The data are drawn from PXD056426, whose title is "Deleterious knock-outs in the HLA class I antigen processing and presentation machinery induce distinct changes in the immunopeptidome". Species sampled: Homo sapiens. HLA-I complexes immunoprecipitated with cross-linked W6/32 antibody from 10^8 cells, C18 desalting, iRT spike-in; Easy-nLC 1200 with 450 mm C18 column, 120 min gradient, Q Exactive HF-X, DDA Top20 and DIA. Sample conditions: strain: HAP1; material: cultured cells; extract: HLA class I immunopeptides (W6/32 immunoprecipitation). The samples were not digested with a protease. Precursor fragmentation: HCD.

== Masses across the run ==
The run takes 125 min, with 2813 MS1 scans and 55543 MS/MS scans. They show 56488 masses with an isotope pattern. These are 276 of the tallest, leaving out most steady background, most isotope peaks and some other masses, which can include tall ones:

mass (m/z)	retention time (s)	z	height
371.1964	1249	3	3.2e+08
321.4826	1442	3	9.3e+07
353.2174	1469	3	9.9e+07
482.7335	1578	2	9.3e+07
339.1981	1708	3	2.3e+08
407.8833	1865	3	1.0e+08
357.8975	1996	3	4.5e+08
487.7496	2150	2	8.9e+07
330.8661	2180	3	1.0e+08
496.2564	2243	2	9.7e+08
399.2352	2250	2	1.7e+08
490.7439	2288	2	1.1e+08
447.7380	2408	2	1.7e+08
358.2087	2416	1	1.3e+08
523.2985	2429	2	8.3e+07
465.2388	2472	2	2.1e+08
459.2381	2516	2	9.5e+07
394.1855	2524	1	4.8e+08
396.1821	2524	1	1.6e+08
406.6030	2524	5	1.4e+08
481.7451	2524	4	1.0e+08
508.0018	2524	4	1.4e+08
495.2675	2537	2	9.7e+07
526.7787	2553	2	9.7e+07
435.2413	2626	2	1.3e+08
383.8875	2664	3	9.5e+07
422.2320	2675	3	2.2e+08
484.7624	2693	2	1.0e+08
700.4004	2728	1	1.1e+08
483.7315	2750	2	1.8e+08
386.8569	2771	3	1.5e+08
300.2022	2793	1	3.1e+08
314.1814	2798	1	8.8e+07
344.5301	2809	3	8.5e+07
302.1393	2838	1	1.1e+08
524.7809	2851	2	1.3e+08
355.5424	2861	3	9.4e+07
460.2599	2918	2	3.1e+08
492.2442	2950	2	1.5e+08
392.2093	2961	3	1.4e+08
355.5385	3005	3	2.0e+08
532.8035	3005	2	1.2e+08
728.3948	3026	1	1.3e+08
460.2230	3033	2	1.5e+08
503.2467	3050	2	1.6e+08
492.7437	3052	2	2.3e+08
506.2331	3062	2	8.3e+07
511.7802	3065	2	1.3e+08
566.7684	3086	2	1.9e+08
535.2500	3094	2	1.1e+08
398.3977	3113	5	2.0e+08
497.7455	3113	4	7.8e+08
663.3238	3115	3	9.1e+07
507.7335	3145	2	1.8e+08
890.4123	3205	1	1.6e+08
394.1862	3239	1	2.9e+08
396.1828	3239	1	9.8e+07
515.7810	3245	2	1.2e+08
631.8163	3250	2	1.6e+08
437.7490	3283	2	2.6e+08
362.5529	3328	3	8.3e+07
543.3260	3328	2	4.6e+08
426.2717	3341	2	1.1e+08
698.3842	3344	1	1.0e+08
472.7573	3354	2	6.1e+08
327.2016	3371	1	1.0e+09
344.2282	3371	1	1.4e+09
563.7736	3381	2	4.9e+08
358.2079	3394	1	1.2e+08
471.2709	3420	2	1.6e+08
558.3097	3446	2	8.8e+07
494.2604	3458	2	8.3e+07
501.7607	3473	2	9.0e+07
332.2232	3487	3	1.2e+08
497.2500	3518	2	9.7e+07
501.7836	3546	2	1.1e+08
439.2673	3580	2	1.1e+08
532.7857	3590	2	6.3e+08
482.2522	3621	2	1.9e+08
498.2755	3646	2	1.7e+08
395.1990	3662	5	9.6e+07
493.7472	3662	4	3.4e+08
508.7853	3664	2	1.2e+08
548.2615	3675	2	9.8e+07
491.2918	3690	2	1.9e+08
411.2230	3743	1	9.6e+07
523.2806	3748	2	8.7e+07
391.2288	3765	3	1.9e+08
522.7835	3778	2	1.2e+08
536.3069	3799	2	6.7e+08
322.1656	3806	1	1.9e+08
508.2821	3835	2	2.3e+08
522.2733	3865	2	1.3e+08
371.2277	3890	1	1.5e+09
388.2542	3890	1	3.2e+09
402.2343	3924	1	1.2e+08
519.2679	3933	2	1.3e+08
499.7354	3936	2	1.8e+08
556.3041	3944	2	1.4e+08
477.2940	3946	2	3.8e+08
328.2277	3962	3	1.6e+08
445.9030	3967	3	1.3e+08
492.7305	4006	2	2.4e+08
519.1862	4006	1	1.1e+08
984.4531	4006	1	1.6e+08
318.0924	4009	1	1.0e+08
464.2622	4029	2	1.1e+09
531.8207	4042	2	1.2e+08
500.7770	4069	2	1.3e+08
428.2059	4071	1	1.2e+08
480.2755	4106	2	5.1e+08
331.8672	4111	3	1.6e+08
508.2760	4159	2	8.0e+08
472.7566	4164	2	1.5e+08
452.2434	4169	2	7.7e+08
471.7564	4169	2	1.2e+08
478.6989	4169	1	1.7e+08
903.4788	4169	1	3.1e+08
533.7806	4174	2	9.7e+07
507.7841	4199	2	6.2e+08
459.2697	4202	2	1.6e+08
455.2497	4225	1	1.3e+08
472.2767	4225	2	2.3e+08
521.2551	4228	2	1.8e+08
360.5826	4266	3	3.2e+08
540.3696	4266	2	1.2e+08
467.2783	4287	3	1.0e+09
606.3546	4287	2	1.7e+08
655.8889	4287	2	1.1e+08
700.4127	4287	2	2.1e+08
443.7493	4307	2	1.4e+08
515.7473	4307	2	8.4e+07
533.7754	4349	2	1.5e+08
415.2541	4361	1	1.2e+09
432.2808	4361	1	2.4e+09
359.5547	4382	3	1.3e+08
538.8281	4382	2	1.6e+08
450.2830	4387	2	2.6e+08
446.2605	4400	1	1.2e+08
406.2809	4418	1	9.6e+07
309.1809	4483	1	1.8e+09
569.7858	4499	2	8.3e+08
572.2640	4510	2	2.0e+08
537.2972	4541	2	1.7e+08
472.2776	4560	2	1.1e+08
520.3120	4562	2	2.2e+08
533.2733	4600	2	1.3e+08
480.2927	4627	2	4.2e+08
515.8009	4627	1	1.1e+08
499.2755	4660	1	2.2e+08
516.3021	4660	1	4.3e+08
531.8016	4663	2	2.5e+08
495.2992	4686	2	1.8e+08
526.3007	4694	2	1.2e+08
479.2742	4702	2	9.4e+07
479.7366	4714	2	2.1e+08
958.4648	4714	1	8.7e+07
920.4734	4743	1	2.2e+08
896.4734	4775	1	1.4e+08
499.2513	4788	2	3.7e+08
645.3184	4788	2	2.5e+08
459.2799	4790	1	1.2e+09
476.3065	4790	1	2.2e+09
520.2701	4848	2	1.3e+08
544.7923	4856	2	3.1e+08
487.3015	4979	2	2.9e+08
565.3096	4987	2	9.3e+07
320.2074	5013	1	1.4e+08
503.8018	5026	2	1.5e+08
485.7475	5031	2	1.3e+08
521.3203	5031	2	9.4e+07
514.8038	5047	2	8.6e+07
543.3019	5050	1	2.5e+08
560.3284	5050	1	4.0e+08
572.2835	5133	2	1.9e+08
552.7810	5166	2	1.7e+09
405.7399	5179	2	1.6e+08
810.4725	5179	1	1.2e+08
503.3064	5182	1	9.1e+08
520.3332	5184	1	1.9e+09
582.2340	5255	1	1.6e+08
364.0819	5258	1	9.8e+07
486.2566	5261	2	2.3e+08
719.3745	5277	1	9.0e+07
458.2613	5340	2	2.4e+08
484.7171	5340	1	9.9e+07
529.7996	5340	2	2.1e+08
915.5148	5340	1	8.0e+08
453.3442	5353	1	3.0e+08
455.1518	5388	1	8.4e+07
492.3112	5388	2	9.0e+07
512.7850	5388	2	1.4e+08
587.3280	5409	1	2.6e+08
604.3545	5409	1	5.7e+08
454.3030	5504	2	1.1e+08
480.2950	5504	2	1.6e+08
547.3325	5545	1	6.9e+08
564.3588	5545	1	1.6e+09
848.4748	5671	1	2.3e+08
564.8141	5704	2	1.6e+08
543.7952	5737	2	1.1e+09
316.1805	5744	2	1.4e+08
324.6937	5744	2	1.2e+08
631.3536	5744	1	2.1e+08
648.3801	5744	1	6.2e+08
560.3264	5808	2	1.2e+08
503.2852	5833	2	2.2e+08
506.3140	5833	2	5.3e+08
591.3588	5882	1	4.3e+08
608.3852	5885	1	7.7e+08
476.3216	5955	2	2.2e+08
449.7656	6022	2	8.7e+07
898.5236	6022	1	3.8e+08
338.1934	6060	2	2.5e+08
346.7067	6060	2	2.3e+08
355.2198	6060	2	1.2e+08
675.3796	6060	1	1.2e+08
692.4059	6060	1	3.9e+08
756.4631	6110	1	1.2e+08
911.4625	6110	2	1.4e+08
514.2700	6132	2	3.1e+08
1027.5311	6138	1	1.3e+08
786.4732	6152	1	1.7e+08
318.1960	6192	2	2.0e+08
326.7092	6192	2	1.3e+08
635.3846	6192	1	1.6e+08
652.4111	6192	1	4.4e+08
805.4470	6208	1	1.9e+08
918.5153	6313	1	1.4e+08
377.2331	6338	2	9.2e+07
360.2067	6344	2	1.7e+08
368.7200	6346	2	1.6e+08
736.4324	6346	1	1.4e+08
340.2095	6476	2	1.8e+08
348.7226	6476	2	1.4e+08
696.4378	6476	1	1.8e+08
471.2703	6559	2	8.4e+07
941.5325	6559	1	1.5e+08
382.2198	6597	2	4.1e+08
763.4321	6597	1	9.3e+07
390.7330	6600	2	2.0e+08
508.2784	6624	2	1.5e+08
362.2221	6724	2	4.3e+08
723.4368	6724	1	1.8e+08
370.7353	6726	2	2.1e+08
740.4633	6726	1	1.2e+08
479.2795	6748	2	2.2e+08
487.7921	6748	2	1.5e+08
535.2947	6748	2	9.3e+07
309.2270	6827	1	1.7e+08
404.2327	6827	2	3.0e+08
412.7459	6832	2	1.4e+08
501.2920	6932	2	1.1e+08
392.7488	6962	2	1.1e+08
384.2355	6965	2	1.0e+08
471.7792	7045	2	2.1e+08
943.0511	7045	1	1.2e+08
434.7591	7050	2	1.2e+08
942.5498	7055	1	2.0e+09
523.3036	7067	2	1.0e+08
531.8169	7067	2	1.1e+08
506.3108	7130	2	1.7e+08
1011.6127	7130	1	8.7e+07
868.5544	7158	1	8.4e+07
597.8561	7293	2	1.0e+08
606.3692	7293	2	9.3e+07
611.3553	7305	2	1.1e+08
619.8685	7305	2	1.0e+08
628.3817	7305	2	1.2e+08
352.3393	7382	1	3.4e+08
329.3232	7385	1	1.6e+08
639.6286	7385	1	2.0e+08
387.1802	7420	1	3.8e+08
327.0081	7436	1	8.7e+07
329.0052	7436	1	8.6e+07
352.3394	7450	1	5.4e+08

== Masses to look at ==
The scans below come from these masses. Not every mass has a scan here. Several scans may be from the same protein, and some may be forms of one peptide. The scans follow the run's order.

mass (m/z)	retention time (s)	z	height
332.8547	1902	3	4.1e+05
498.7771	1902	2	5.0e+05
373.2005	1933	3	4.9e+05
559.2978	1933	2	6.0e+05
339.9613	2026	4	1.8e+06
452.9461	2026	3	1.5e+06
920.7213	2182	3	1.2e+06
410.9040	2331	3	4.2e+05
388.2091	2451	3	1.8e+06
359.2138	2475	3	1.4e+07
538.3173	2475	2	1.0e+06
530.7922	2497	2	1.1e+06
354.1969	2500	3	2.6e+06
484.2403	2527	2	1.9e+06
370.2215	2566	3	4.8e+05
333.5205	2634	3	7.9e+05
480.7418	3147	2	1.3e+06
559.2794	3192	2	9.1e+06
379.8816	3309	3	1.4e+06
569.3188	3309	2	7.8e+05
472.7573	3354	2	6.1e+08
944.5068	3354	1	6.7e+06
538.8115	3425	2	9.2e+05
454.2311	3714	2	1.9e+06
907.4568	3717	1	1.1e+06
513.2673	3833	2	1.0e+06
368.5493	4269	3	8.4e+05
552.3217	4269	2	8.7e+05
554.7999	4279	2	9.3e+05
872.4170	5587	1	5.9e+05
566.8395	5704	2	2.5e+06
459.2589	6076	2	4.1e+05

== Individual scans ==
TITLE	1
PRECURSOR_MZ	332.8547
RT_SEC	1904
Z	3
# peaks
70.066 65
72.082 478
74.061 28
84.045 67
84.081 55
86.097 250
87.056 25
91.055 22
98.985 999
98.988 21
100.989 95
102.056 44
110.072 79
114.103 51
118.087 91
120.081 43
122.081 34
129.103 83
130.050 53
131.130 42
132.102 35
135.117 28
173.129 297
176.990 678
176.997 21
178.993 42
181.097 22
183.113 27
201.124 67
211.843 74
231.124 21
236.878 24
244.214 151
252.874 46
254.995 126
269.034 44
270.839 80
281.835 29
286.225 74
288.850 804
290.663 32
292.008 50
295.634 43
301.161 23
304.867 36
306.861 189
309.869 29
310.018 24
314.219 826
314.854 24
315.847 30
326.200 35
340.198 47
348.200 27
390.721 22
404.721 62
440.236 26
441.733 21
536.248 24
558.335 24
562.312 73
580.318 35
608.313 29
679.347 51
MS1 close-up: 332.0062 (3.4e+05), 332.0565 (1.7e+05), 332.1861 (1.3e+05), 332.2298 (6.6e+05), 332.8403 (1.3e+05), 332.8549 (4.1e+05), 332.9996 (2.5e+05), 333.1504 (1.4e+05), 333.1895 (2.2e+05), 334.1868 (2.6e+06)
Fragment matches: 72.082 -> imm V, 84.045 -> imm E-H2O, 84.081 -> imm K-NH3, 86.097 -> imm L/I, 87.056 -> imm N, 102.056 -> imm E, 110.072 -> imm H, 118.087 -> y1, 173.129 -> a2, 183.113 -> b2-H2O, 201.124 -> b2, 290.663 -> b5++, 340.198 -> b6++, 404.721 -> b7++, 440.236 -> b8++, 562.312 -> b5-H2O, 580.318 -> b5
Plausible peptides:
  SLNKHVEAV, probability 98%
From: Small glutamine-rich tetratricopeptide repeat-containing protein alpha (SGTA, O43765)

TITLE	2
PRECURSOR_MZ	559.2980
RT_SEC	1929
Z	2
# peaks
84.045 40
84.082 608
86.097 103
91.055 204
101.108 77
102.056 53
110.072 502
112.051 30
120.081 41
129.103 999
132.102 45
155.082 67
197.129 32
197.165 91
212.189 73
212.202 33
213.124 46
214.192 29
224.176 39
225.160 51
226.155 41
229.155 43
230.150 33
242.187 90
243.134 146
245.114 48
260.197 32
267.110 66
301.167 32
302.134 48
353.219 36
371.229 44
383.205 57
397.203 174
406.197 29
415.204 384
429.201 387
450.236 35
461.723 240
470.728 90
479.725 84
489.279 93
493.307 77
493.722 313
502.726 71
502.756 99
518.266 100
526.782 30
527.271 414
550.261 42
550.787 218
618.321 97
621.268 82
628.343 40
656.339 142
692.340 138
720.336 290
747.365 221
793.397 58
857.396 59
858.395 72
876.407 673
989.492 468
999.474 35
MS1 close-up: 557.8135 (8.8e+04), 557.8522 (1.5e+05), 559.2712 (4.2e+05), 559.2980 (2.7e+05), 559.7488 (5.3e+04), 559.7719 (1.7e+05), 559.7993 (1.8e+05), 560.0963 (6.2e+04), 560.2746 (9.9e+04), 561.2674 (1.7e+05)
Fragment matches: 84.045 -> imm E-H2O, 84.082 -> imm K-NH3, 86.097 -> imm L/I, 101.108 -> a1, 102.056 -> imm E, 132.102 -> y1, 214.192 -> a2, 224.176 -> b2-H2O, 225.160 -> b2-NH3, 242.187 -> b2, 353.219 -> b3-H2O, 371.229 -> b3, 450.236 -> b7++, 489.279 -> y4, 550.787 -> p-NH3++, 618.321 -> y5, 747.365 -> y6, 858.395 -> y7-H2O, 876.407 -> y7, 989.492 -> y8
Plausible peptides:
  KLEEENRSL, probability 99%
From: B-cell receptor-associated protein 31 (BCAP31, P51572)

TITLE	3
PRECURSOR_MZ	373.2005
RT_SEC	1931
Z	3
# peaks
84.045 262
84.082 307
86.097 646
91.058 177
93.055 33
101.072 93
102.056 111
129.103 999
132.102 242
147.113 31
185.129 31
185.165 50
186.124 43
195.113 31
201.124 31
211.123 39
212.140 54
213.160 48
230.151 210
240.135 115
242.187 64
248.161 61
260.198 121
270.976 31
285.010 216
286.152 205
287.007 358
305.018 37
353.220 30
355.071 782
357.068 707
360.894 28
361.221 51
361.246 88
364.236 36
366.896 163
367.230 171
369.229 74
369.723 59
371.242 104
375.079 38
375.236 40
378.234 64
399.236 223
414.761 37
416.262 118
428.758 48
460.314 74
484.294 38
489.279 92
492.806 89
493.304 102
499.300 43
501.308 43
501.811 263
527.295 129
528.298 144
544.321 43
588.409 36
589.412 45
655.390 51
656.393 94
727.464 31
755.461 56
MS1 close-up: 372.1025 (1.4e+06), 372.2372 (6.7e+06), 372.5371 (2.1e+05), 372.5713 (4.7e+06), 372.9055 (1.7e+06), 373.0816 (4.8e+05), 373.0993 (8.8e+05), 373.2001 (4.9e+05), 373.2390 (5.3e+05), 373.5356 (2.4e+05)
The same neutral mass as scan 2, at another charge and at about the same time. The peaks in common include that scan's b2, y1 and y4.
Fragment matches: 84.045 -> imm E-H2O, 84.082 -> imm K-NH3, 86.097 -> imm L/I, 102.056 -> imm E, 132.102 -> y1, 201.124 -> y2-H2O, 242.187 -> b2, 353.220 -> b3-H2O, 375.236 -> y3, 489.279 -> y4
Plausible peptides:
  KLEEENRSL, probability 90%
From: B-cell receptor-associated protein 31 (BCAP31, P51572)
Probably mixed in: REIQKVTKL [z=3] - 260.198 -> y2, 286.152 -> b2, 361.246 -> y3, 399.236 -> b3, 460.314 -> y4, 527.295 -> b4, 588.409 -> y5, 655.390 -> b5

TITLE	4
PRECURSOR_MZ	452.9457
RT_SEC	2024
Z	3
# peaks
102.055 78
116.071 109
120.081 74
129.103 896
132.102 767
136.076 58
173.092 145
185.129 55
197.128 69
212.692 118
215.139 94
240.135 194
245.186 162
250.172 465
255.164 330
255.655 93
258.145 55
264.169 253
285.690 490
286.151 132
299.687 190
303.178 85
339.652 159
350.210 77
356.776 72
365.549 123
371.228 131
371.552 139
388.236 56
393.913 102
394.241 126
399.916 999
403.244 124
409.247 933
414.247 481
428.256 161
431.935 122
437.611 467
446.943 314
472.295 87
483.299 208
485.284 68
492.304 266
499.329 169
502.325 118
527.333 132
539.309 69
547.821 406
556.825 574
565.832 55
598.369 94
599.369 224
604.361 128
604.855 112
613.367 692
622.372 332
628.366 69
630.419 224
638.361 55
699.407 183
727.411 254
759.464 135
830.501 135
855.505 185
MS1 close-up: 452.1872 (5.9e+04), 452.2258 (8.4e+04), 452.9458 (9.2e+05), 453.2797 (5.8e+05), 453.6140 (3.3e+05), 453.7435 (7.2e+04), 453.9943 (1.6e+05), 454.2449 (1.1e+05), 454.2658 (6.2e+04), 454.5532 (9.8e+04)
Fragment matches: 102.055 -> imm E, 132.102 -> y1, 185.129 -> internal LA, 240.135 -> internal EK-H2O, 245.186 -> y2, 255.164 -> b4-H2O++, 255.655 -> b4-NH3++, 258.145 -> internal EK, 264.169 -> b4++, 286.151 -> b2, 299.687 -> b5++, 371.228 -> y6-H2O++, 414.247 -> b3, 428.256 -> b7++, 446.943 -> p-H2O+++, 472.295 -> y8++, 483.299 -> b8-H2O++, 492.304 -> b8++, 502.325 -> y4, 527.333 -> b4, 547.821 -> b9-H2O++, 556.825 -> b9++, 598.369 -> b5, 604.361 -> b10-H2O++, 604.855 -> b10-NH3++, 613.367 -> b10++, 630.419 -> y5, 727.411 -> b6, 759.464 -> y6, 830.501 -> y7, 855.505 -> b7
Plausible peptides:
  REKLAEKKELL, probability 99%
From: NF-kappa-B essential modulator (IKBKG, Q9Y6K9)

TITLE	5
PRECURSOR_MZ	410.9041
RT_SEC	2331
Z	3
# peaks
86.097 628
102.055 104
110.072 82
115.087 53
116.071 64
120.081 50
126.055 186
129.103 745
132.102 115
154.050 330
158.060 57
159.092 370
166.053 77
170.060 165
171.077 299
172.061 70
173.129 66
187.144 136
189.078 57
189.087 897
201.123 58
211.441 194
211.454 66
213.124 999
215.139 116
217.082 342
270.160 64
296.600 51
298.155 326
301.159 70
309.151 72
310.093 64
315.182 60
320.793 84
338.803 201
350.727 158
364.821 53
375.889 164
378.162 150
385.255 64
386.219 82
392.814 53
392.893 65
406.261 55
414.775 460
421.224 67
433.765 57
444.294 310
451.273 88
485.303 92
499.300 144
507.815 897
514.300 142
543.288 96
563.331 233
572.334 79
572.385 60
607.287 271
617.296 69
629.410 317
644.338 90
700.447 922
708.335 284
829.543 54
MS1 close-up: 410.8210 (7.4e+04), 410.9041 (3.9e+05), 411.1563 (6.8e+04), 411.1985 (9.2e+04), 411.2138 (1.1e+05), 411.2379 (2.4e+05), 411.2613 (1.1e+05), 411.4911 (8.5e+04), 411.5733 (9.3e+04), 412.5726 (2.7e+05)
Fragment matches: 86.097 -> imm L/I, 102.055 -> imm E, 132.102 -> y1, 159.092 -> imm W, 189.087 -> a2, 217.082 -> b2, 315.182 -> internal WK, 350.727 -> y7++, 385.255 -> internal KAGK, 386.219 -> internal WKA, 406.261 -> y8-NH3++, 414.775 -> y8++, 444.294 -> y4, 499.300 -> y9-NH3++, 507.815 -> y9++, 563.331 -> y10-H2O++, 572.334 -> y10++, 572.385 -> y5, 629.410 -> y6, 700.447 -> y7
Plausible peptides:
  SEWKAGKGRVL, probability 99%
From: Cytoskeleton-associated protein 2 (CKAP2, Q8WWK9)

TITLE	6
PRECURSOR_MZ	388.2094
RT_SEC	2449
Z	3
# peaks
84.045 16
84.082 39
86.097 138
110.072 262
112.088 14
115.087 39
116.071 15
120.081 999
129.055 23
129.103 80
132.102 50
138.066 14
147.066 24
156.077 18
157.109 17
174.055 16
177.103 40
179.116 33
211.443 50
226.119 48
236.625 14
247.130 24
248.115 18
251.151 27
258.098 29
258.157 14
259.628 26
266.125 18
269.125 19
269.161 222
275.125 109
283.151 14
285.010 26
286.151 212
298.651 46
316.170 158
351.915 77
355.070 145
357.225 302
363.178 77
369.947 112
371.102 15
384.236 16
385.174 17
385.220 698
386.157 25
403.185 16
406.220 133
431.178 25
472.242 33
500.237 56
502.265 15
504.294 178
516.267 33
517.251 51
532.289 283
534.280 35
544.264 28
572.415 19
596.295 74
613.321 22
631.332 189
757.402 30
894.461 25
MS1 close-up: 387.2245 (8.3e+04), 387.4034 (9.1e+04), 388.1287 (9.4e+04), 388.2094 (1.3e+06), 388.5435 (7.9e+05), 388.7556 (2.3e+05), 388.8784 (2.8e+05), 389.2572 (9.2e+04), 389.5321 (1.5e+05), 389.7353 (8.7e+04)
Fragment matches: 84.045 -> imm E-H2O, 86.097 -> imm L/I, 110.072 -> imm H, 112.088 -> imm R-NH3, 120.081 -> imm F, 132.102 -> y1, 226.119 -> internal PQ, 247.130 -> internal HH-CO, 251.151 -> y2-H2O, 258.157 -> a2, 266.125 -> internal QH, 269.125 -> b2-NH3, 269.161 -> y2, 275.125 -> internal HH, 286.151 -> b2, 316.170 -> y5++, 357.225 -> a3, 363.178 -> internal PQH, 385.220 -> b3, 403.185 -> internal QHH, 406.220 -> y3, 500.237 -> internal PQHH, 504.294 -> a4, 516.267 -> b8++, 517.251 -> y4-NH3, 532.289 -> b4, 534.280 -> y4, 631.332 -> y5, 757.402 -> b6, 894.461 -> b7
Plausible peptides:
  REVFPQHHL, probability 99%
From: Protein inturned (INTU, Q9ULD6)

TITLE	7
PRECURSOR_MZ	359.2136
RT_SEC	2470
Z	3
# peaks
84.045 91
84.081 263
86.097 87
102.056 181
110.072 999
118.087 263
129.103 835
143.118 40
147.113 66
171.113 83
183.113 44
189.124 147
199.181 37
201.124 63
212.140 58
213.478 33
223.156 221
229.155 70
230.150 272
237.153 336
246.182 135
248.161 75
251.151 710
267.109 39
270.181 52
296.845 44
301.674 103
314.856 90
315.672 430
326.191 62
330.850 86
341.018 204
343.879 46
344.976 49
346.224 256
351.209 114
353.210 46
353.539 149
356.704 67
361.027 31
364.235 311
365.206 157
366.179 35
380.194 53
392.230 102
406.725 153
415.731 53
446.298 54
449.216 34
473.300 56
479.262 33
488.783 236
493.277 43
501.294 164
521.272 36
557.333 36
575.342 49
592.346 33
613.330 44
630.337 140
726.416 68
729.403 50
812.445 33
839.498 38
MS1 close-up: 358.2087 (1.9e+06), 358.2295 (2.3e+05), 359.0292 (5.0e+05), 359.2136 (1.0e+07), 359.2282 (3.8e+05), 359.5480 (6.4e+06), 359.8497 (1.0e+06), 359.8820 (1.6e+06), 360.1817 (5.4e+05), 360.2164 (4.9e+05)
Fragment matches: 84.045 -> imm E-H2O, 84.081 -> imm K-NH3, 86.097 -> imm L/I, 102.056 -> imm E, 110.072 -> imm H, 118.087 -> y1, 183.113 -> internal VT-H2O, 201.124 -> internal VT, 212.140 -> internal TK-H2O, 223.156 -> a2, 229.155 -> y2-NH3, 230.150 -> internal TK, 246.182 -> y2, 251.151 -> b2, 267.109 -> internal HE, 315.672 -> b5++, 346.224 -> b3-H2O, 353.210 -> p-H2O+++, 353.539 -> p-NH3+++, 356.704 -> y6++, 364.235 -> b3, 365.206 -> b6++, 366.179 -> internal HEV, 380.194 -> internal IHE, 406.725 -> b7-H2O++, 415.731 -> b7++, 446.298 -> y4, 473.300 -> a4, 479.262 -> internal IHEV, 493.277 -> internal LIHE, 501.294 -> b4, 557.333 -> y5-H2O, 575.342 -> y5, 630.337 -> b5, 729.403 -> b6, 812.445 -> b7-H2O
Plausible peptides:
  HLIHEVTKV, probability 99%
From: Neutral alpha-glucosidase AB (GANAB, Q14697)

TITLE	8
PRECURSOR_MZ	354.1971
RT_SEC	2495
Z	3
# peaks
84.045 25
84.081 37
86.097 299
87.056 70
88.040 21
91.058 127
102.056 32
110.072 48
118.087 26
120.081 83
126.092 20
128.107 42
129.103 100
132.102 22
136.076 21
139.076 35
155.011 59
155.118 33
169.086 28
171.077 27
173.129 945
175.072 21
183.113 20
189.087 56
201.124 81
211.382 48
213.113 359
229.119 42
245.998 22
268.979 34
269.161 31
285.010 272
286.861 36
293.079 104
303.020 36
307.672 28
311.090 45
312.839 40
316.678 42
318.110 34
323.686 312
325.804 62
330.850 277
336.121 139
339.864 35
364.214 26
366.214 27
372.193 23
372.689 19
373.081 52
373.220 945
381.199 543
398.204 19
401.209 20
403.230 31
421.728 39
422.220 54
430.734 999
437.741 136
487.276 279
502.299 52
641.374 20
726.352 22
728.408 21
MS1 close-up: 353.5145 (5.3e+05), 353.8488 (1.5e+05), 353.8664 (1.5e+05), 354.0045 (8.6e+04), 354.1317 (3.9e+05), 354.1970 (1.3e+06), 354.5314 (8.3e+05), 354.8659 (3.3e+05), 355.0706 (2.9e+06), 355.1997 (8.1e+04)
Fragment matches: 84.045 -> imm E-H2O, 86.097 -> imm L/I, 88.040 -> imm D, 102.056 -> imm E, 118.087 -> y1, 173.129 -> a2, 183.113 -> b2-H2O, 201.124 -> b2, 229.119 -> y2-H2O, 364.214 -> y6-H2O++, 373.220 -> y6++, 403.230 -> y3, 421.728 -> y7-H2O++, 422.220 -> y7-NH3++, 430.734 -> y7++, 487.276 -> y8++, 502.299 -> y4, 641.374 -> y5-NH3, 728.408 -> y6-NH3
Plausible peptides:
  SLDSRVREV, probability 99%
From: Regulator of G-protein signaling 17 (RGS17, Q9UGC6) (or a close relative)

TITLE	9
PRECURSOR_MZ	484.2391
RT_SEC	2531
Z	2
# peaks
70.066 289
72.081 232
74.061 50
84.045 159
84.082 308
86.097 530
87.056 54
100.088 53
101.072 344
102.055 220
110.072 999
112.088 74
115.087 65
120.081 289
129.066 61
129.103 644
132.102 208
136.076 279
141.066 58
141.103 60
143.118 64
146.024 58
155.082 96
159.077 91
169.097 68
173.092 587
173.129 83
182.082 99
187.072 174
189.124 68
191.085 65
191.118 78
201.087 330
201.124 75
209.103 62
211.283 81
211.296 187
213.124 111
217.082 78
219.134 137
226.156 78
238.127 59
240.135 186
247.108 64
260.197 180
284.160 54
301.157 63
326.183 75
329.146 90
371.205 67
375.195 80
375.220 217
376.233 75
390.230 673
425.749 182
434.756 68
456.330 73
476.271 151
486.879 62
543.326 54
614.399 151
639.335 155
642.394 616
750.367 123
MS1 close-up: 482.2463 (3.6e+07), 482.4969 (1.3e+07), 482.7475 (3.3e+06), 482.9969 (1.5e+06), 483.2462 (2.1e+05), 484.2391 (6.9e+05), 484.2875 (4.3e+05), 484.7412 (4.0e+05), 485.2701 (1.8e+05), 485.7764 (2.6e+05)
Fragment matches: 84.045 -> imm E-H2O, 84.082 -> imm K-NH3, 86.097 -> imm L/I, 101.072 -> imm Q, 102.055 -> imm E, 132.102 -> y1, 136.076 -> imm Y, 173.092 -> a2, 201.087 -> b2, 260.197 -> y2, 329.146 -> b3, 375.195 -> y6-H2O++, 476.271 -> y4, 639.335 -> y5, 750.367 -> y6-NH3
Plausible peptides:
  AEQYSEKL, probability 98%
From: UDP-N-acetylglucosamine--peptide N-acetylglucosaminyltransferase 110 kDa subunit (OGT, O15294)

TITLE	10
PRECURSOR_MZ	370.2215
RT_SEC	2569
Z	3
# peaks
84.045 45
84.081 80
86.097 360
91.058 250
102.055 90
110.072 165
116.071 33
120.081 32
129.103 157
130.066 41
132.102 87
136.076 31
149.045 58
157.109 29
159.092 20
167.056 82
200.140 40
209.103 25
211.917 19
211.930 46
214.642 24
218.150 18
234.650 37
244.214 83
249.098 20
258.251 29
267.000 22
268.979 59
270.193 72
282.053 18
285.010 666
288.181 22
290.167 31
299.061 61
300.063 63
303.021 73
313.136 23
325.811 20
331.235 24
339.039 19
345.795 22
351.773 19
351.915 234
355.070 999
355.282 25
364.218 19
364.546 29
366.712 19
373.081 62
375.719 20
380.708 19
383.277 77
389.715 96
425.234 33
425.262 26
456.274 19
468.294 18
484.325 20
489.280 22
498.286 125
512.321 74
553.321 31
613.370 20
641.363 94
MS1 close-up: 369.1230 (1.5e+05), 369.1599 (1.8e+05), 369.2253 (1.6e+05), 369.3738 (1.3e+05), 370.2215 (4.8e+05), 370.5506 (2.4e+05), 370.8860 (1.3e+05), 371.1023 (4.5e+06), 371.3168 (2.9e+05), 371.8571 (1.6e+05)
Fragment matches: 84.045 -> imm E-H2O, 84.081 -> imm K-NH3, 86.097 -> imm L/I, 102.055 -> imm E, 110.072 -> imm H, 132.102 -> y1, 234.650 -> y4++, 270.193 -> b2, 290.167 -> y5-H2O++, 331.235 -> y3, 355.282 -> a3, 364.218 -> p-H2O+++, 364.546 -> p-NH3+++, 380.708 -> b6-H2O++, 383.277 -> b3, 389.715 -> b6++, 425.234 -> b7++, 468.294 -> y4, 484.325 -> a4, 489.280 -> b8++, 512.321 -> b4, 613.370 -> a5, 641.363 -> b5
Plausible peptides:
  RLLEEHAKL, probability 99%
From: B-cell receptor-associated protein 31 (BCAP31, P51572)

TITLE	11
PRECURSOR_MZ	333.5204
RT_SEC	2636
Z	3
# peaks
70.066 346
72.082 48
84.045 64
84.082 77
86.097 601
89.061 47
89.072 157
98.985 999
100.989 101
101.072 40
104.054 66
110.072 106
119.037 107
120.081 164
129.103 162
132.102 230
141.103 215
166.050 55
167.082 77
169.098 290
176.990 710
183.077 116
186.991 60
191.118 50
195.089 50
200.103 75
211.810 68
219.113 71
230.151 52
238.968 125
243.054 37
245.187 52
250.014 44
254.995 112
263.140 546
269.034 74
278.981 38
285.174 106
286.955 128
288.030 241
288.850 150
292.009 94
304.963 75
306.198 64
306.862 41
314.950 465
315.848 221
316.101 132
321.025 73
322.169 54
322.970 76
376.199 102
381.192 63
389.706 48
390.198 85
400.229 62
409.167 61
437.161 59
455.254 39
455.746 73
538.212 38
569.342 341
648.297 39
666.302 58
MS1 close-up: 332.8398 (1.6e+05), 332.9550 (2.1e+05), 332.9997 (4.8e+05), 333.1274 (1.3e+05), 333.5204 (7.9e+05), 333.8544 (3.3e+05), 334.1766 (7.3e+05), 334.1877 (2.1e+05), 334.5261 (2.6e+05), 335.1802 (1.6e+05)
Fragment matches: 84.045 -> imm Q-NH3, 84.082 -> imm K-NH3, 86.097 -> imm L/I, 101.072 -> imm Q, 104.054 -> imm M, 110.072 -> imm H, 132.102 -> y1, 183.077 -> b2-NH3, 200.103 -> b2, 245.187 -> y2, 306.198 -> y5++, 400.229 -> y7++, 455.254 -> y8-H2O++, 455.746 -> y8-NH3++
Plausible peptides:
  AQMGHTKIL, probability 95%
From: Ankyrin repeat and SOCS box protein 3 (ASB3, Q9Y575)

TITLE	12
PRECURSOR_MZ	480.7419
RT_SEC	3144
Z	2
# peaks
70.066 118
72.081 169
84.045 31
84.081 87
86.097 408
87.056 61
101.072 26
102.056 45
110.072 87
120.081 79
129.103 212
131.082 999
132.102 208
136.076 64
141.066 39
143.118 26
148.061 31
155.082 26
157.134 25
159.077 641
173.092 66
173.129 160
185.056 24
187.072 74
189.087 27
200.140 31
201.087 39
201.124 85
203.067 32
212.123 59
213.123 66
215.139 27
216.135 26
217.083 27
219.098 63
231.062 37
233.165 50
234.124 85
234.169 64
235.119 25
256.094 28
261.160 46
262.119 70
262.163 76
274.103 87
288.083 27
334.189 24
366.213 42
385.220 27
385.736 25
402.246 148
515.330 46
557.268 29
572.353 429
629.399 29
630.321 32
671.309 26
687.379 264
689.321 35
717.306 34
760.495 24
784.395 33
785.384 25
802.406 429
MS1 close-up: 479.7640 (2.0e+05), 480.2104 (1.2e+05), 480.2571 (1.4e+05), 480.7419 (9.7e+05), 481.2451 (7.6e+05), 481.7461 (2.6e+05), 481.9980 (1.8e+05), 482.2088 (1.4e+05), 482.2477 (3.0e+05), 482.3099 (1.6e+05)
Fragment matches: 86.097 -> imm L/I, 87.056 -> imm N, 131.082 -> a2, 132.102 -> y1, 141.066 -> b2-H2O, 159.077 -> b2, 187.072 -> internal AD, 203.067 -> internal DD-CO, 231.062 -> internal DD, 256.094 -> b3-H2O, 274.103 -> b3, 288.083 -> internal DDG, 385.220 -> y3-NH3, 402.246 -> y3, 515.330 -> y4, 572.353 -> y5, 687.379 -> y6, 784.395 -> y7-H2O, 785.384 -> y7-NH3, 802.406 -> y7
Plausible peptides:
  SADDGIRNL, probability 99%
From: Beta-2-syntrophin (SNTB2, Q13425)

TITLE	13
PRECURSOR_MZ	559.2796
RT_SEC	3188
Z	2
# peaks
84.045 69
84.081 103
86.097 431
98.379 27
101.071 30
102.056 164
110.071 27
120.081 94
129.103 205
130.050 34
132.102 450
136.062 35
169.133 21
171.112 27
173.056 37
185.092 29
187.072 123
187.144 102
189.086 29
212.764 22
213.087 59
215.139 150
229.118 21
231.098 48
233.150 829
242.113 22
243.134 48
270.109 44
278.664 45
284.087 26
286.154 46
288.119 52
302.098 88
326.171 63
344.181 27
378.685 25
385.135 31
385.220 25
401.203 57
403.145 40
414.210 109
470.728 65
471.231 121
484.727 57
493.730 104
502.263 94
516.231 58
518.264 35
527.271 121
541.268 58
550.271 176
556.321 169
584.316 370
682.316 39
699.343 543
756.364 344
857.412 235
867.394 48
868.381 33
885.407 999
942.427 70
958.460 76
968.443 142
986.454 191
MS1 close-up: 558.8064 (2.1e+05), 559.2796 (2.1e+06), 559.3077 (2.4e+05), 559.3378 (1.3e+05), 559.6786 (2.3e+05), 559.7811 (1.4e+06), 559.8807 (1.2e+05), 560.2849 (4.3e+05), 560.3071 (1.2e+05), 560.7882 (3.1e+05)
Fragment matches: 84.045 -> imm E-H2O, 86.097 -> imm L/I, 101.071 -> imm Q, 102.056 -> imm E, 132.102 -> y1, 171.112 -> internal GI, 173.056 -> internal DG, 187.072 -> internal GE, 213.087 -> internal ET-H2O, 215.139 -> y2-H2O, 229.118 -> internal ID, 231.098 -> internal ET, 233.150 -> y2, 270.109 -> internal GET-H2O, 284.087 -> internal DGE-H2O, 286.154 -> b2, 288.119 -> internal GET, 302.098 -> internal DGE, 344.181 -> y3-H2O, 378.685 -> b7++, 401.203 -> y4-H2O, 403.145 -> internal DGET, 414.210 -> b3, 471.231 -> b4, 484.727 -> b9-H2O++, 493.730 -> b9++, 516.231 -> y5-H2O, 550.271 -> p-H2O++, 556.321 -> a5, 584.316 -> b5, 682.316 -> b6-NH3, 699.343 -> b6, 756.364 -> b7, 857.412 -> a8, 867.394 -> b8-H2O, 868.381 -> b8-NH3, 885.407 -> b8, 958.460 -> a9, 968.443 -> b9-H2O, 986.454 -> b9
Plausible peptides:
  REQGIDGETL, probability 99%
From: Sterile alpha motif domain-containing protein 11 (SAMD11, Q96NU1)

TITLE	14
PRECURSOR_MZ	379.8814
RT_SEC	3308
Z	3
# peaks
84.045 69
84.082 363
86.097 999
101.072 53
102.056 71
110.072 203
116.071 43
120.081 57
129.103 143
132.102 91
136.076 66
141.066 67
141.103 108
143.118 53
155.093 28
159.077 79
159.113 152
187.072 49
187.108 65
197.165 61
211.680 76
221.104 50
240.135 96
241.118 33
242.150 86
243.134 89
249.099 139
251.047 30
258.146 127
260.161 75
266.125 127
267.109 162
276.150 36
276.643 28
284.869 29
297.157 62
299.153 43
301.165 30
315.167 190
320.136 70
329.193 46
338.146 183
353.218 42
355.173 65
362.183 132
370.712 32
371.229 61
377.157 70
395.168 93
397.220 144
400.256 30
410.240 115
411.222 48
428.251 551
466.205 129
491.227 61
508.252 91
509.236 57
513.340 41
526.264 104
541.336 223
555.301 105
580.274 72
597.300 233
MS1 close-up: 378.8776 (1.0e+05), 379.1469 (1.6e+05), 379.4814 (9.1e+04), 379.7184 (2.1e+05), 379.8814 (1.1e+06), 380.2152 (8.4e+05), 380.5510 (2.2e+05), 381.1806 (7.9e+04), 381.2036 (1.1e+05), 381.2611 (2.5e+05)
Fragment matches: 84.045 -> imm E-H2O, 84.082 -> imm K-NH3, 86.097 -> imm L/I, 101.072 -> imm Q, 102.056 -> imm E, 110.072 -> imm H, 132.102 -> y1, 240.135 -> b2-H2O, 241.118 -> b2-NH3, 242.150 -> y2-H2O, 243.134 -> y2-NH3, 249.099 -> internal EH-H2O, 258.146 -> b2, 260.161 -> y2, 266.125 -> internal HQ, 267.109 -> internal EH, 299.153 -> y5++, 320.136 -> internal AEH-H2O, 338.146 -> internal AEH, 353.218 -> b3-H2O, 371.229 -> b3, 377.157 -> internal EHQ-H2O, 395.168 -> internal EHQ, 397.220 -> y3, 400.256 -> a4, 410.240 -> b4-H2O, 411.222 -> b4-NH3, 428.251 -> b4, 466.205 -> internal AEHQ, 508.252 -> y4-H2O, 509.236 -> y4-NH3, 513.340 -> a5, 526.264 -> y4, 541.336 -> b5, 580.274 -> y5-NH3, 597.300 -> y5
Plausible peptides:
  KELGLAEHQL, probability 99%
From: Integrator complex subunit 11 (INTS11, Q5TA45)

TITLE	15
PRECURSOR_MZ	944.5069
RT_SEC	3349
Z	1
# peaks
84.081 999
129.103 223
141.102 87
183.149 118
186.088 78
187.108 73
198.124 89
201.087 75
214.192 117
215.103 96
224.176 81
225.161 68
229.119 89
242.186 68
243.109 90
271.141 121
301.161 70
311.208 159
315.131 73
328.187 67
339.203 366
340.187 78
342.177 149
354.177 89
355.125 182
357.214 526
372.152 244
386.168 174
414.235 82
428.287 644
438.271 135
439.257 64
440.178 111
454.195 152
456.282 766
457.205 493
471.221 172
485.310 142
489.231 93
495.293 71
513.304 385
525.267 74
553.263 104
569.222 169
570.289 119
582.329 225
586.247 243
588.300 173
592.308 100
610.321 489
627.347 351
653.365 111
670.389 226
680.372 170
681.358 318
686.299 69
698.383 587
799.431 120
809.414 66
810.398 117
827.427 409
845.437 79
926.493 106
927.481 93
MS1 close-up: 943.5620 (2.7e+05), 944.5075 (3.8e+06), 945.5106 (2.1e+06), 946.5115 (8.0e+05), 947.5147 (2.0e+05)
Fragment matches: 84.081 -> imm K-NH3, 186.088 -> internal NA, 187.108 -> internal DV-CO, 201.087 -> internal AE, 214.192 -> a2, 215.103 -> internal DV, 229.119 -> y2-H2O, 242.186 -> b2, 243.109 -> internal GNA, 271.141 -> internal VGN, 315.131 -> internal NAE, 328.187 -> internal LDV, 342.177 -> internal VGNA, 357.214 -> b3, 372.152 -> internal GNAE, 386.168 -> internal DVGN, 428.287 -> a4, 438.271 -> b4-H2O, 439.257 -> b4-NH3, 456.282 -> b4, 471.221 -> y5-H2O, 485.310 -> a5, 489.231 -> y5, 495.293 -> b5-H2O, 513.304 -> b5, 570.289 -> y6-H2O, 588.300 -> y6, 610.321 -> b6-NH3, 627.347 -> b6, 670.389 -> a7, 680.372 -> b7-H2O, 681.358 -> b7-NH3, 686.299 -> y7-NH3, 698.383 -> b7, 799.431 -> a8, 809.414 -> b8-H2O, 810.398 -> b8-NH3, 827.427 -> b8, 926.493 -> p-H2O, 927.481 -> p-NH3
Plausible peptides:
  KLDVGNAEV, probability 99%
From: B-cell receptor-associated protein 31 (BCAP31, P51572)

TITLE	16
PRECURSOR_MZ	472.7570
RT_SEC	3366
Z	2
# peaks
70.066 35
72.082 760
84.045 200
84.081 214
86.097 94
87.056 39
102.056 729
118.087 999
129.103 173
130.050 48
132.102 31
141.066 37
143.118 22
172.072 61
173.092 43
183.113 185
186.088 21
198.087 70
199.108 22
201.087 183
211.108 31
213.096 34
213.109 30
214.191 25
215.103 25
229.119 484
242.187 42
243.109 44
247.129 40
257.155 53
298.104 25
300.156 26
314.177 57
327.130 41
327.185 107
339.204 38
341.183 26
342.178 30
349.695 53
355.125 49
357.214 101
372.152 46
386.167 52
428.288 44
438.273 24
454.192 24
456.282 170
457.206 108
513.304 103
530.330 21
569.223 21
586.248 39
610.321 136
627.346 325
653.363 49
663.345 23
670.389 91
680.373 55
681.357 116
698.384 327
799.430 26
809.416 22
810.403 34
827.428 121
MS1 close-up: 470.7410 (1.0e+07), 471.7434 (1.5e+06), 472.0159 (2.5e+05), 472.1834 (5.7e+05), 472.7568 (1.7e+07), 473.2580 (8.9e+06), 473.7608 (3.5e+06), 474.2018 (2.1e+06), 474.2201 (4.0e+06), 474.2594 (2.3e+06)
Same neutral mass as scan 15, at another charge and at about the same time. Recurring here: scan 15's b2, b3, b4, b5, b6, b7 and b8.
Fragment matches: 72.082 -> imm V, 84.045 -> imm E-H2O, 84.081 -> imm K-NH3, 86.097 -> imm L/I, 87.056 -> imm N, 102.056 -> imm E, 118.087 -> y1, 172.072 -> internal GN, 173.092 -> internal AE-CO, 186.088 -> internal NA, 201.087 -> internal AE, 214.191 -> a2, 215.103 -> internal DV, 229.119 -> y2-H2O, 242.187 -> b2, 243.109 -> internal GNA, 247.129 -> y2, 257.155 -> b5++, 300.156 -> y3-H2O, 314.177 -> b6++, 339.204 -> b3-H2O, 341.183 -> b7-NH3++, 342.178 -> internal VGNA, 349.695 -> b7++, 357.214 -> b3, 372.152 -> internal GNAE, 386.167 -> internal DVGN, 428.288 -> a4, 438.273 -> b4-H2O, 456.282 -> b4, 513.304 -> b5, 610.321 -> b6-NH3, 627.346 -> b6, 670.389 -> a7, 680.373 -> b7-H2O, 681.357 -> b7-NH3, 698.384 -> b7, 799.430 -> a8, 809.416 -> b8-H2O, 810.403 -> b8-NH3, 827.428 -> b8
Plausible peptides:
  KLDVGNAEV, probability 99%
From: B-cell receptor-associated protein 31 (BCAP31, P51572)

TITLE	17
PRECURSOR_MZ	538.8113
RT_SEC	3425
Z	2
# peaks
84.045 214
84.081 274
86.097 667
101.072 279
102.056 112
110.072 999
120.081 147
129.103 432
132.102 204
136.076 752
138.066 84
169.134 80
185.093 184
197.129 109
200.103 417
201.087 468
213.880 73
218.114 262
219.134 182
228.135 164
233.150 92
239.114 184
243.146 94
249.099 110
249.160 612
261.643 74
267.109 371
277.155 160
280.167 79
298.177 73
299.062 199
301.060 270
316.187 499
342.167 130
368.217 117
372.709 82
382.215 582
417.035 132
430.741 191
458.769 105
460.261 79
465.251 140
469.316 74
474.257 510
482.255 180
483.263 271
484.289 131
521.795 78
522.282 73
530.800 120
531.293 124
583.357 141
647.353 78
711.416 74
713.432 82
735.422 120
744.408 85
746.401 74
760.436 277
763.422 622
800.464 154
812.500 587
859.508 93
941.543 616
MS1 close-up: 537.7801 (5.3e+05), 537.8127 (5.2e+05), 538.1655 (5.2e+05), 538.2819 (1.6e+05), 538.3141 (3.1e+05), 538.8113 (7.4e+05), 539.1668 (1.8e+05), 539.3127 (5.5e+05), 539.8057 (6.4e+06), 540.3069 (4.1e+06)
Fragment matches: 84.045 -> imm Q-NH3, 84.081 -> imm K-NH3, 86.097 -> imm L/I, 101.072 -> imm Q, 136.076 -> imm Y, 200.103 -> y2-H2O, 201.087 -> y2-NH3, 218.114 -> y2, 249.160 -> a2, 277.155 -> b2, 647.353 -> b6, 760.436 -> b7, 800.464 -> y8, 859.508 -> b8
Plausible peptides:
  YLNKAGIVQA, probability 90%
From: Exonuclease 1 (EXO1, Q9UQ84)
Probably mixed in: HEVRIQPSL [z=2] - 132.102 -> y1, 219.134 -> y2, 267.109 -> b2, 316.187 -> y3, 522.282 -> b4, 713.432 -> y6, 763.422 -> b6, 812.500 -> y7, 941.543 -> y8

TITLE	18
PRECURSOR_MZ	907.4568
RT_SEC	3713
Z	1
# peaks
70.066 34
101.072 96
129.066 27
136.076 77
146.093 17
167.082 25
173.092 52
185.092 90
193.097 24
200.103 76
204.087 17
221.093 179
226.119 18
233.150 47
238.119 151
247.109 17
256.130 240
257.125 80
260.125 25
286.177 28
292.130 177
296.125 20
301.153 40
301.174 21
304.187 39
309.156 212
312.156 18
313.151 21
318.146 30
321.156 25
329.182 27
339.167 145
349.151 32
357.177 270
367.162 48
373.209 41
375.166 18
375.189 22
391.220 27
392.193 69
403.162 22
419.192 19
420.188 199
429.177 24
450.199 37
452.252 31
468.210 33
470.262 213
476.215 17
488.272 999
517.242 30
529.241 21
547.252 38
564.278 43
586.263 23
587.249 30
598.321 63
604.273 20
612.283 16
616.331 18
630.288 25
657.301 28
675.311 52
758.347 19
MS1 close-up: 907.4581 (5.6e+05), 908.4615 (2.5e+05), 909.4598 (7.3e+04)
Fragment matches: 70.066 -> imm P, 101.072 -> imm Q, 129.066 -> internal GA, 136.076 -> imm Y, 167.082 -> internal PS-H2O, 173.092 -> internal AT, 185.092 -> internal PS, 193.097 -> a2, 200.103 -> internal AQ, 221.093 -> b2, 226.119 -> internal QP, 233.150 -> y2, 238.119 -> internal PSA-H2O, 256.130 -> internal PSA, 257.125 -> internal GAQ, 260.125 -> internal SAT, 286.177 -> y3-H2O, 292.130 -> b3, 304.187 -> y3, 313.151 -> internal QPS, 357.177 -> internal PSAT, 373.209 -> y4-H2O, 391.220 -> y4, 392.193 -> a4, 403.162 -> b4-NH3, 420.188 -> b4, 470.262 -> y5-H2O, 488.272 -> y5, 517.242 -> b5, 586.263 -> b6-H2O, 587.249 -> b6-NH3, 598.321 -> y6-H2O, 604.273 -> b6, 616.331 -> y6, 657.301 -> b7-H2O, 675.311 -> b7, 758.347 -> b8-H2O
Plausible peptides:
  YGAQPSATL, probability 99%
From: RNA-binding protein 14 (RBM14, Q96PK6)

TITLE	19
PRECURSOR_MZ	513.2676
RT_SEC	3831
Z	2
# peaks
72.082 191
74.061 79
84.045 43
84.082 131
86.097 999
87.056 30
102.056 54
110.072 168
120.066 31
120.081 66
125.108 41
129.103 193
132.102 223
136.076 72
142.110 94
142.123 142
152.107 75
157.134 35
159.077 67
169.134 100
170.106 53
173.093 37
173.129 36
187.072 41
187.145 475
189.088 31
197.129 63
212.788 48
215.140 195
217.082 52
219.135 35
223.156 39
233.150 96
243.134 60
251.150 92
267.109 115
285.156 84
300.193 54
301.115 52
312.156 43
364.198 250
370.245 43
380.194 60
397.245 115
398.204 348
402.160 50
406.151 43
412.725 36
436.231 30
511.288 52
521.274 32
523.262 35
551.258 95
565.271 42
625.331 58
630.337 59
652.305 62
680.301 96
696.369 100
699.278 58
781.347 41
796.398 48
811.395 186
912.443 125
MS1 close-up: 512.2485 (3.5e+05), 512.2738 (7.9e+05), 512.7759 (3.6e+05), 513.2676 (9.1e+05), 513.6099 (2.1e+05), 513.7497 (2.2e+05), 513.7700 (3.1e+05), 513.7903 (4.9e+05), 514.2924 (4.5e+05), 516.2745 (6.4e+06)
Fragment matches: 74.061 -> imm T, 84.045 -> imm E-H2O, 86.097 -> imm L/I, 87.056 -> imm N, 102.056 -> imm E, 110.072 -> imm H, 132.102 -> y1, 159.077 -> internal DA-CO, 187.072 -> internal DA, 187.145 -> a2, 189.088 -> internal TD-CO, 197.129 -> b2-H2O, 215.140 -> b2, 217.082 -> internal TD, 223.156 -> internal IH-CO, 243.134 -> y2-H2O, 251.150 -> internal IH, 267.109 -> internal HE, 301.115 -> internal DAN, 312.156 -> b3-H2O, 380.194 -> y3-H2O, 398.204 -> y3, 402.160 -> internal TDAN, 436.231 -> internal ANIH, 511.288 -> y4, 625.331 -> y5, 696.369 -> y6, 811.395 -> y7, 912.443 -> y8
Plausible peptides:
  LTDANIHEL, probability 99%
From: Vacuolar protein sorting-associated protein 4A (VPS4A, Q9UN37)

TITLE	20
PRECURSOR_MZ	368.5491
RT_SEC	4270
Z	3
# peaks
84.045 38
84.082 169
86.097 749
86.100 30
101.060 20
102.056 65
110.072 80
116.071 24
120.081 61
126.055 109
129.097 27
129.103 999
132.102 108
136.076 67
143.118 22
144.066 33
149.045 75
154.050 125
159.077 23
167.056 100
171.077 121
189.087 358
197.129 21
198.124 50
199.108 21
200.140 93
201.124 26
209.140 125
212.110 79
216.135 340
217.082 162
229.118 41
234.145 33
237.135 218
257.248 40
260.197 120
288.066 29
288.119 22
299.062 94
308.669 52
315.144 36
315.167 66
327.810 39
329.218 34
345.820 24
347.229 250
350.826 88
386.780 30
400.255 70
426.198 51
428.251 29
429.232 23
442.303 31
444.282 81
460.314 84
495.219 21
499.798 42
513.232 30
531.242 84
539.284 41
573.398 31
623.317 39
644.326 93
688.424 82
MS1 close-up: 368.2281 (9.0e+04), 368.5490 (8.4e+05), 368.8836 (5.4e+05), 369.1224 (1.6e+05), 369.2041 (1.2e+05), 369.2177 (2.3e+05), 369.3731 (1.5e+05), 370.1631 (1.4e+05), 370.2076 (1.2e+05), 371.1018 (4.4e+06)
Fragment matches: 84.045 -> imm E-H2O, 84.082 -> imm K-NH3, 86.097 -> imm L/I, 102.056 -> imm E, 132.102 -> y1, 189.087 -> a2, 217.082 -> b2, 260.197 -> y2, 288.119 -> b3, 315.167 -> internal AKD, 329.218 -> y3-H2O, 347.229 -> y3, 400.255 -> y7-NH3++, 428.251 -> internal AKDL, 429.232 -> internal DLIS, 442.303 -> y4-H2O, 444.282 -> y8++, 460.314 -> y4, 499.798 -> y9-H2O++, 513.232 -> b5-H2O, 531.242 -> b5, 573.398 -> y5, 644.326 -> b6, 688.424 -> y6
Plausible peptides:
  SEAKDLISKL, probability 99%
From: MAP kinase-interacting serine/threonine-protein kinase 1 (MKNK1, Q9BUB5)

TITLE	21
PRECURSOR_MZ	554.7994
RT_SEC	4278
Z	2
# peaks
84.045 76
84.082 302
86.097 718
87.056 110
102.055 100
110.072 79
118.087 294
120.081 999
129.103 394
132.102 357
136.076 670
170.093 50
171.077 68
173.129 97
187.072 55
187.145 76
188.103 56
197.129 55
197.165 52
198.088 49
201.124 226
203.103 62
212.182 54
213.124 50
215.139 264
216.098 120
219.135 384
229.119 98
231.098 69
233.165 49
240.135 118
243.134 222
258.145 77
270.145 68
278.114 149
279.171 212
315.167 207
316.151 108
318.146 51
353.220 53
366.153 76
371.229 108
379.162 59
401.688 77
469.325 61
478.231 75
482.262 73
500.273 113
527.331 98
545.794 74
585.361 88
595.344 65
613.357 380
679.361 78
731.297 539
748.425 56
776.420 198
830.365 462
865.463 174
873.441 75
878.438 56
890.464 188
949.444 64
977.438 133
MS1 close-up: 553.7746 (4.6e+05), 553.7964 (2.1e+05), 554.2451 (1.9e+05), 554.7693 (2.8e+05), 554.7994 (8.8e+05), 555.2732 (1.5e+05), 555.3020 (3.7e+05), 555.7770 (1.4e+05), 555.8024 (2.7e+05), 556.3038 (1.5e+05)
Fragment matches: 84.045 -> imm E-H2O, 84.082 -> imm K-NH3, 86.097 -> imm L/I, 87.056 -> imm N, 102.055 -> imm E, 118.087 -> y1, 136.076 -> imm Y, 201.124 -> y2-H2O, 219.135 -> y2, 240.135 -> b2-H2O, 258.145 -> b2, 315.167 -> y3-H2O, 316.151 -> y3-NH3, 353.220 -> b3-H2O, 371.229 -> b3, 379.162 -> internal YNT, 478.231 -> y4-H2O, 482.262 -> b4-H2O, 500.273 -> b4, 545.794 -> p-H2O++, 585.361 -> a5, 595.344 -> b5-H2O, 613.357 -> b5, 748.425 -> a6, 776.420 -> b6, 873.441 -> b7-NH3, 890.464 -> b7
Plausible peptides:
  KELEIYNTV, probability 99%
From: Protein inturned (INTU, Q9ULD6)

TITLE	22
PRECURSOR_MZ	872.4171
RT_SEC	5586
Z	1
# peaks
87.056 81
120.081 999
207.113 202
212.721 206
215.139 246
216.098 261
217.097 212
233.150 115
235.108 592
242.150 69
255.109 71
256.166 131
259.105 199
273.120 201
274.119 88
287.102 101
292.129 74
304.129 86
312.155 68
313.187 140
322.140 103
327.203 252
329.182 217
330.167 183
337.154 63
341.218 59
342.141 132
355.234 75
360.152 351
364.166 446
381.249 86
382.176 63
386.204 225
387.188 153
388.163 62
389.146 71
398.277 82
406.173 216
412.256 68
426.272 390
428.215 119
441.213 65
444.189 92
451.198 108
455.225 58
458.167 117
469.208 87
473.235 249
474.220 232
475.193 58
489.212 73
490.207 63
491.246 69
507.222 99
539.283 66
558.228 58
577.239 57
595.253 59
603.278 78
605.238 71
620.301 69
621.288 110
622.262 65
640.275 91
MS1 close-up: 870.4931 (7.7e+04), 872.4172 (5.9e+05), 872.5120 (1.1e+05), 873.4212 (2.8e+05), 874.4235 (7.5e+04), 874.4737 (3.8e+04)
Fragment matches: 87.056 -> imm N, 120.081 -> imm F, 207.113 -> a2, 215.139 -> y2-H2O, 233.150 -> y2, 235.108 -> b2, 255.109 -> internal GNT-H2O, 259.105 -> internal SGN, 273.120 -> internal GNT, 274.119 -> internal FSG-H2O, 292.129 -> internal FSG, 304.129 -> internal SFS-H2O, 322.140 -> internal SFS, 329.182 -> y3-H2O, 360.152 -> internal SGNT, 382.176 -> b3, 386.204 -> y4-H2O, 387.188 -> y4-NH3, 406.173 -> internal FSGN, 441.213 -> a4, 451.198 -> b4-H2O, 469.208 -> b4, 473.235 -> y5-H2O, 474.220 -> y5-NH3, 491.246 -> y5, 620.301 -> y6-H2O, 621.288 -> y6-NH3, 622.262 -> b6-H2O, 640.275 -> b6
Plausible peptides:
  FSFSGNTL, probability 90%
From: Neutral alpha-glucosidase AB (GANAB, Q14697)

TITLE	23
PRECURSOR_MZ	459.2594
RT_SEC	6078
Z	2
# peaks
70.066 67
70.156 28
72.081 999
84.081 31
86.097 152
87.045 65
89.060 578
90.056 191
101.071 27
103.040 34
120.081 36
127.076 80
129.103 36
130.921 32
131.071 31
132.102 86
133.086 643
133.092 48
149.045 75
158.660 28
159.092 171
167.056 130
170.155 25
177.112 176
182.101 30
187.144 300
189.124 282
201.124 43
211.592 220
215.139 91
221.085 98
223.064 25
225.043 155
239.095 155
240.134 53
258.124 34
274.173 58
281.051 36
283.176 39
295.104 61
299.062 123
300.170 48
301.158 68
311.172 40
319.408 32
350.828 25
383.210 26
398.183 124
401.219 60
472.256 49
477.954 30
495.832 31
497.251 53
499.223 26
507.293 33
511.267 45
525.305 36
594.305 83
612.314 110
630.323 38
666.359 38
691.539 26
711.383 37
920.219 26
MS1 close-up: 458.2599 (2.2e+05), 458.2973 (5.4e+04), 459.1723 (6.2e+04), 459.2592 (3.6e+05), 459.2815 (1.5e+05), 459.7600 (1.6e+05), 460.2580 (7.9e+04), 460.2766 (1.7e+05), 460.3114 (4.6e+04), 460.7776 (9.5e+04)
Fragment matches: 72.081 -> imm V, 86.097 -> imm L/I, 90.056 -> y1, 159.092 -> imm W, 187.144 -> a2, 189.124 -> y2, 215.139 -> b2, 383.210 -> b3-H2O, 401.219 -> b3, 472.256 -> b4, 511.267 -> b5-H2O, 612.314 -> b6-H2O, 630.323 -> b6, 711.383 -> b7-H2O
Plausible peptides:
  TLWAGTVVA, probability 99%
From: Probable phospholipid-transporting ATPase IIA (ATP9A, O75110)

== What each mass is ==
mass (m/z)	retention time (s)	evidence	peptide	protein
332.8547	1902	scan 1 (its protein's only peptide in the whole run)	SLNKHVEAV	SGTA (rests on one peptide)
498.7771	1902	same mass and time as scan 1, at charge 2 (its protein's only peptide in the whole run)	SLNKHVEAV	SGTA (rests on one peptide)
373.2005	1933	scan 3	KLEEENRSL	BCAP31
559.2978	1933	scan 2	KLEEENRSL	BCAP31
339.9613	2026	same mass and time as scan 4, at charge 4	REKLAEKKELL	IKBKG
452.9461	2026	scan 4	REKLAEKKELL	IKBKG
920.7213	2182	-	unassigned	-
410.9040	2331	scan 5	SEWKAGKGRVL	CKAP2
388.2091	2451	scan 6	REVFPQHHL	INTU
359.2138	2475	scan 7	HLIHEVTKV	GANAB
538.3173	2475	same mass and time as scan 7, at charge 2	HLIHEVTKV	GANAB
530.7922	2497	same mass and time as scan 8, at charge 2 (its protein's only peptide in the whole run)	SLDSRVREV	RGS17 (or a close relative) (rests on one peptide)
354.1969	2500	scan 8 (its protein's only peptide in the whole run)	SLDSRVREV	RGS17 (or a close relative) (rests on one peptide)
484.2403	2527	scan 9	AEQYSEKL	OGT
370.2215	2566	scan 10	RLLEEHAKL	BCAP31
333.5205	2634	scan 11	AQMGHTKIL	ASB3
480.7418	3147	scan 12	SADDGIRNL	SNTB2
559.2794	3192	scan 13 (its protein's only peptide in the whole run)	REQGIDGETL	SAMD11 (rests on one peptide)
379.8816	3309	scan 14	KELGLAEHQL	INTS11
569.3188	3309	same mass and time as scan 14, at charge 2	KELGLAEHQL	INTS11
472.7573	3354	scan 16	KLDVGNAEV	BCAP31
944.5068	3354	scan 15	KLDVGNAEV	BCAP31
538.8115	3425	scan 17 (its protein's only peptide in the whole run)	YLNKAGIVQA	EXO1 (rests on one peptide)
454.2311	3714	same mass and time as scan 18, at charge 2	YGAQPSATL	RBM14
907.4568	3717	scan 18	YGAQPSATL	RBM14
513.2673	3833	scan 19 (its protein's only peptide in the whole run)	LTDANIHEL	VPS4A (rests on one peptide)
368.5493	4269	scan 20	SEAKDLISKL	MKNK1
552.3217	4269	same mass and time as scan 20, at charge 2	SEAKDLISKL	MKNK1
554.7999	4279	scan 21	KELEIYNTV	INTU
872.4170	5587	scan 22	FSFSGNTL	GANAB
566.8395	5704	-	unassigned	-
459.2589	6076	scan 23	TLWAGTVVA	ATP9A

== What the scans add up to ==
- Scans 2, 3, 10, 15 and 16: 3 peptides of B-cell receptor-associated protein 31 (BCAP31, P51572). These scans cover residues 167-184 and 225-233 of its 246 residues.
- Scans 6 and 21: 2 peptides of Protein inturned (INTU, Q9ULD6). These scans cover residues 563-571 and 781-789 of its 942 residues.
- Scans 7 and 22: 2 peptides of Neutral alpha-glucosidase AB (GANAB, Q14697). These scans cover residues 77-85 and 865-872 of its 944 residues.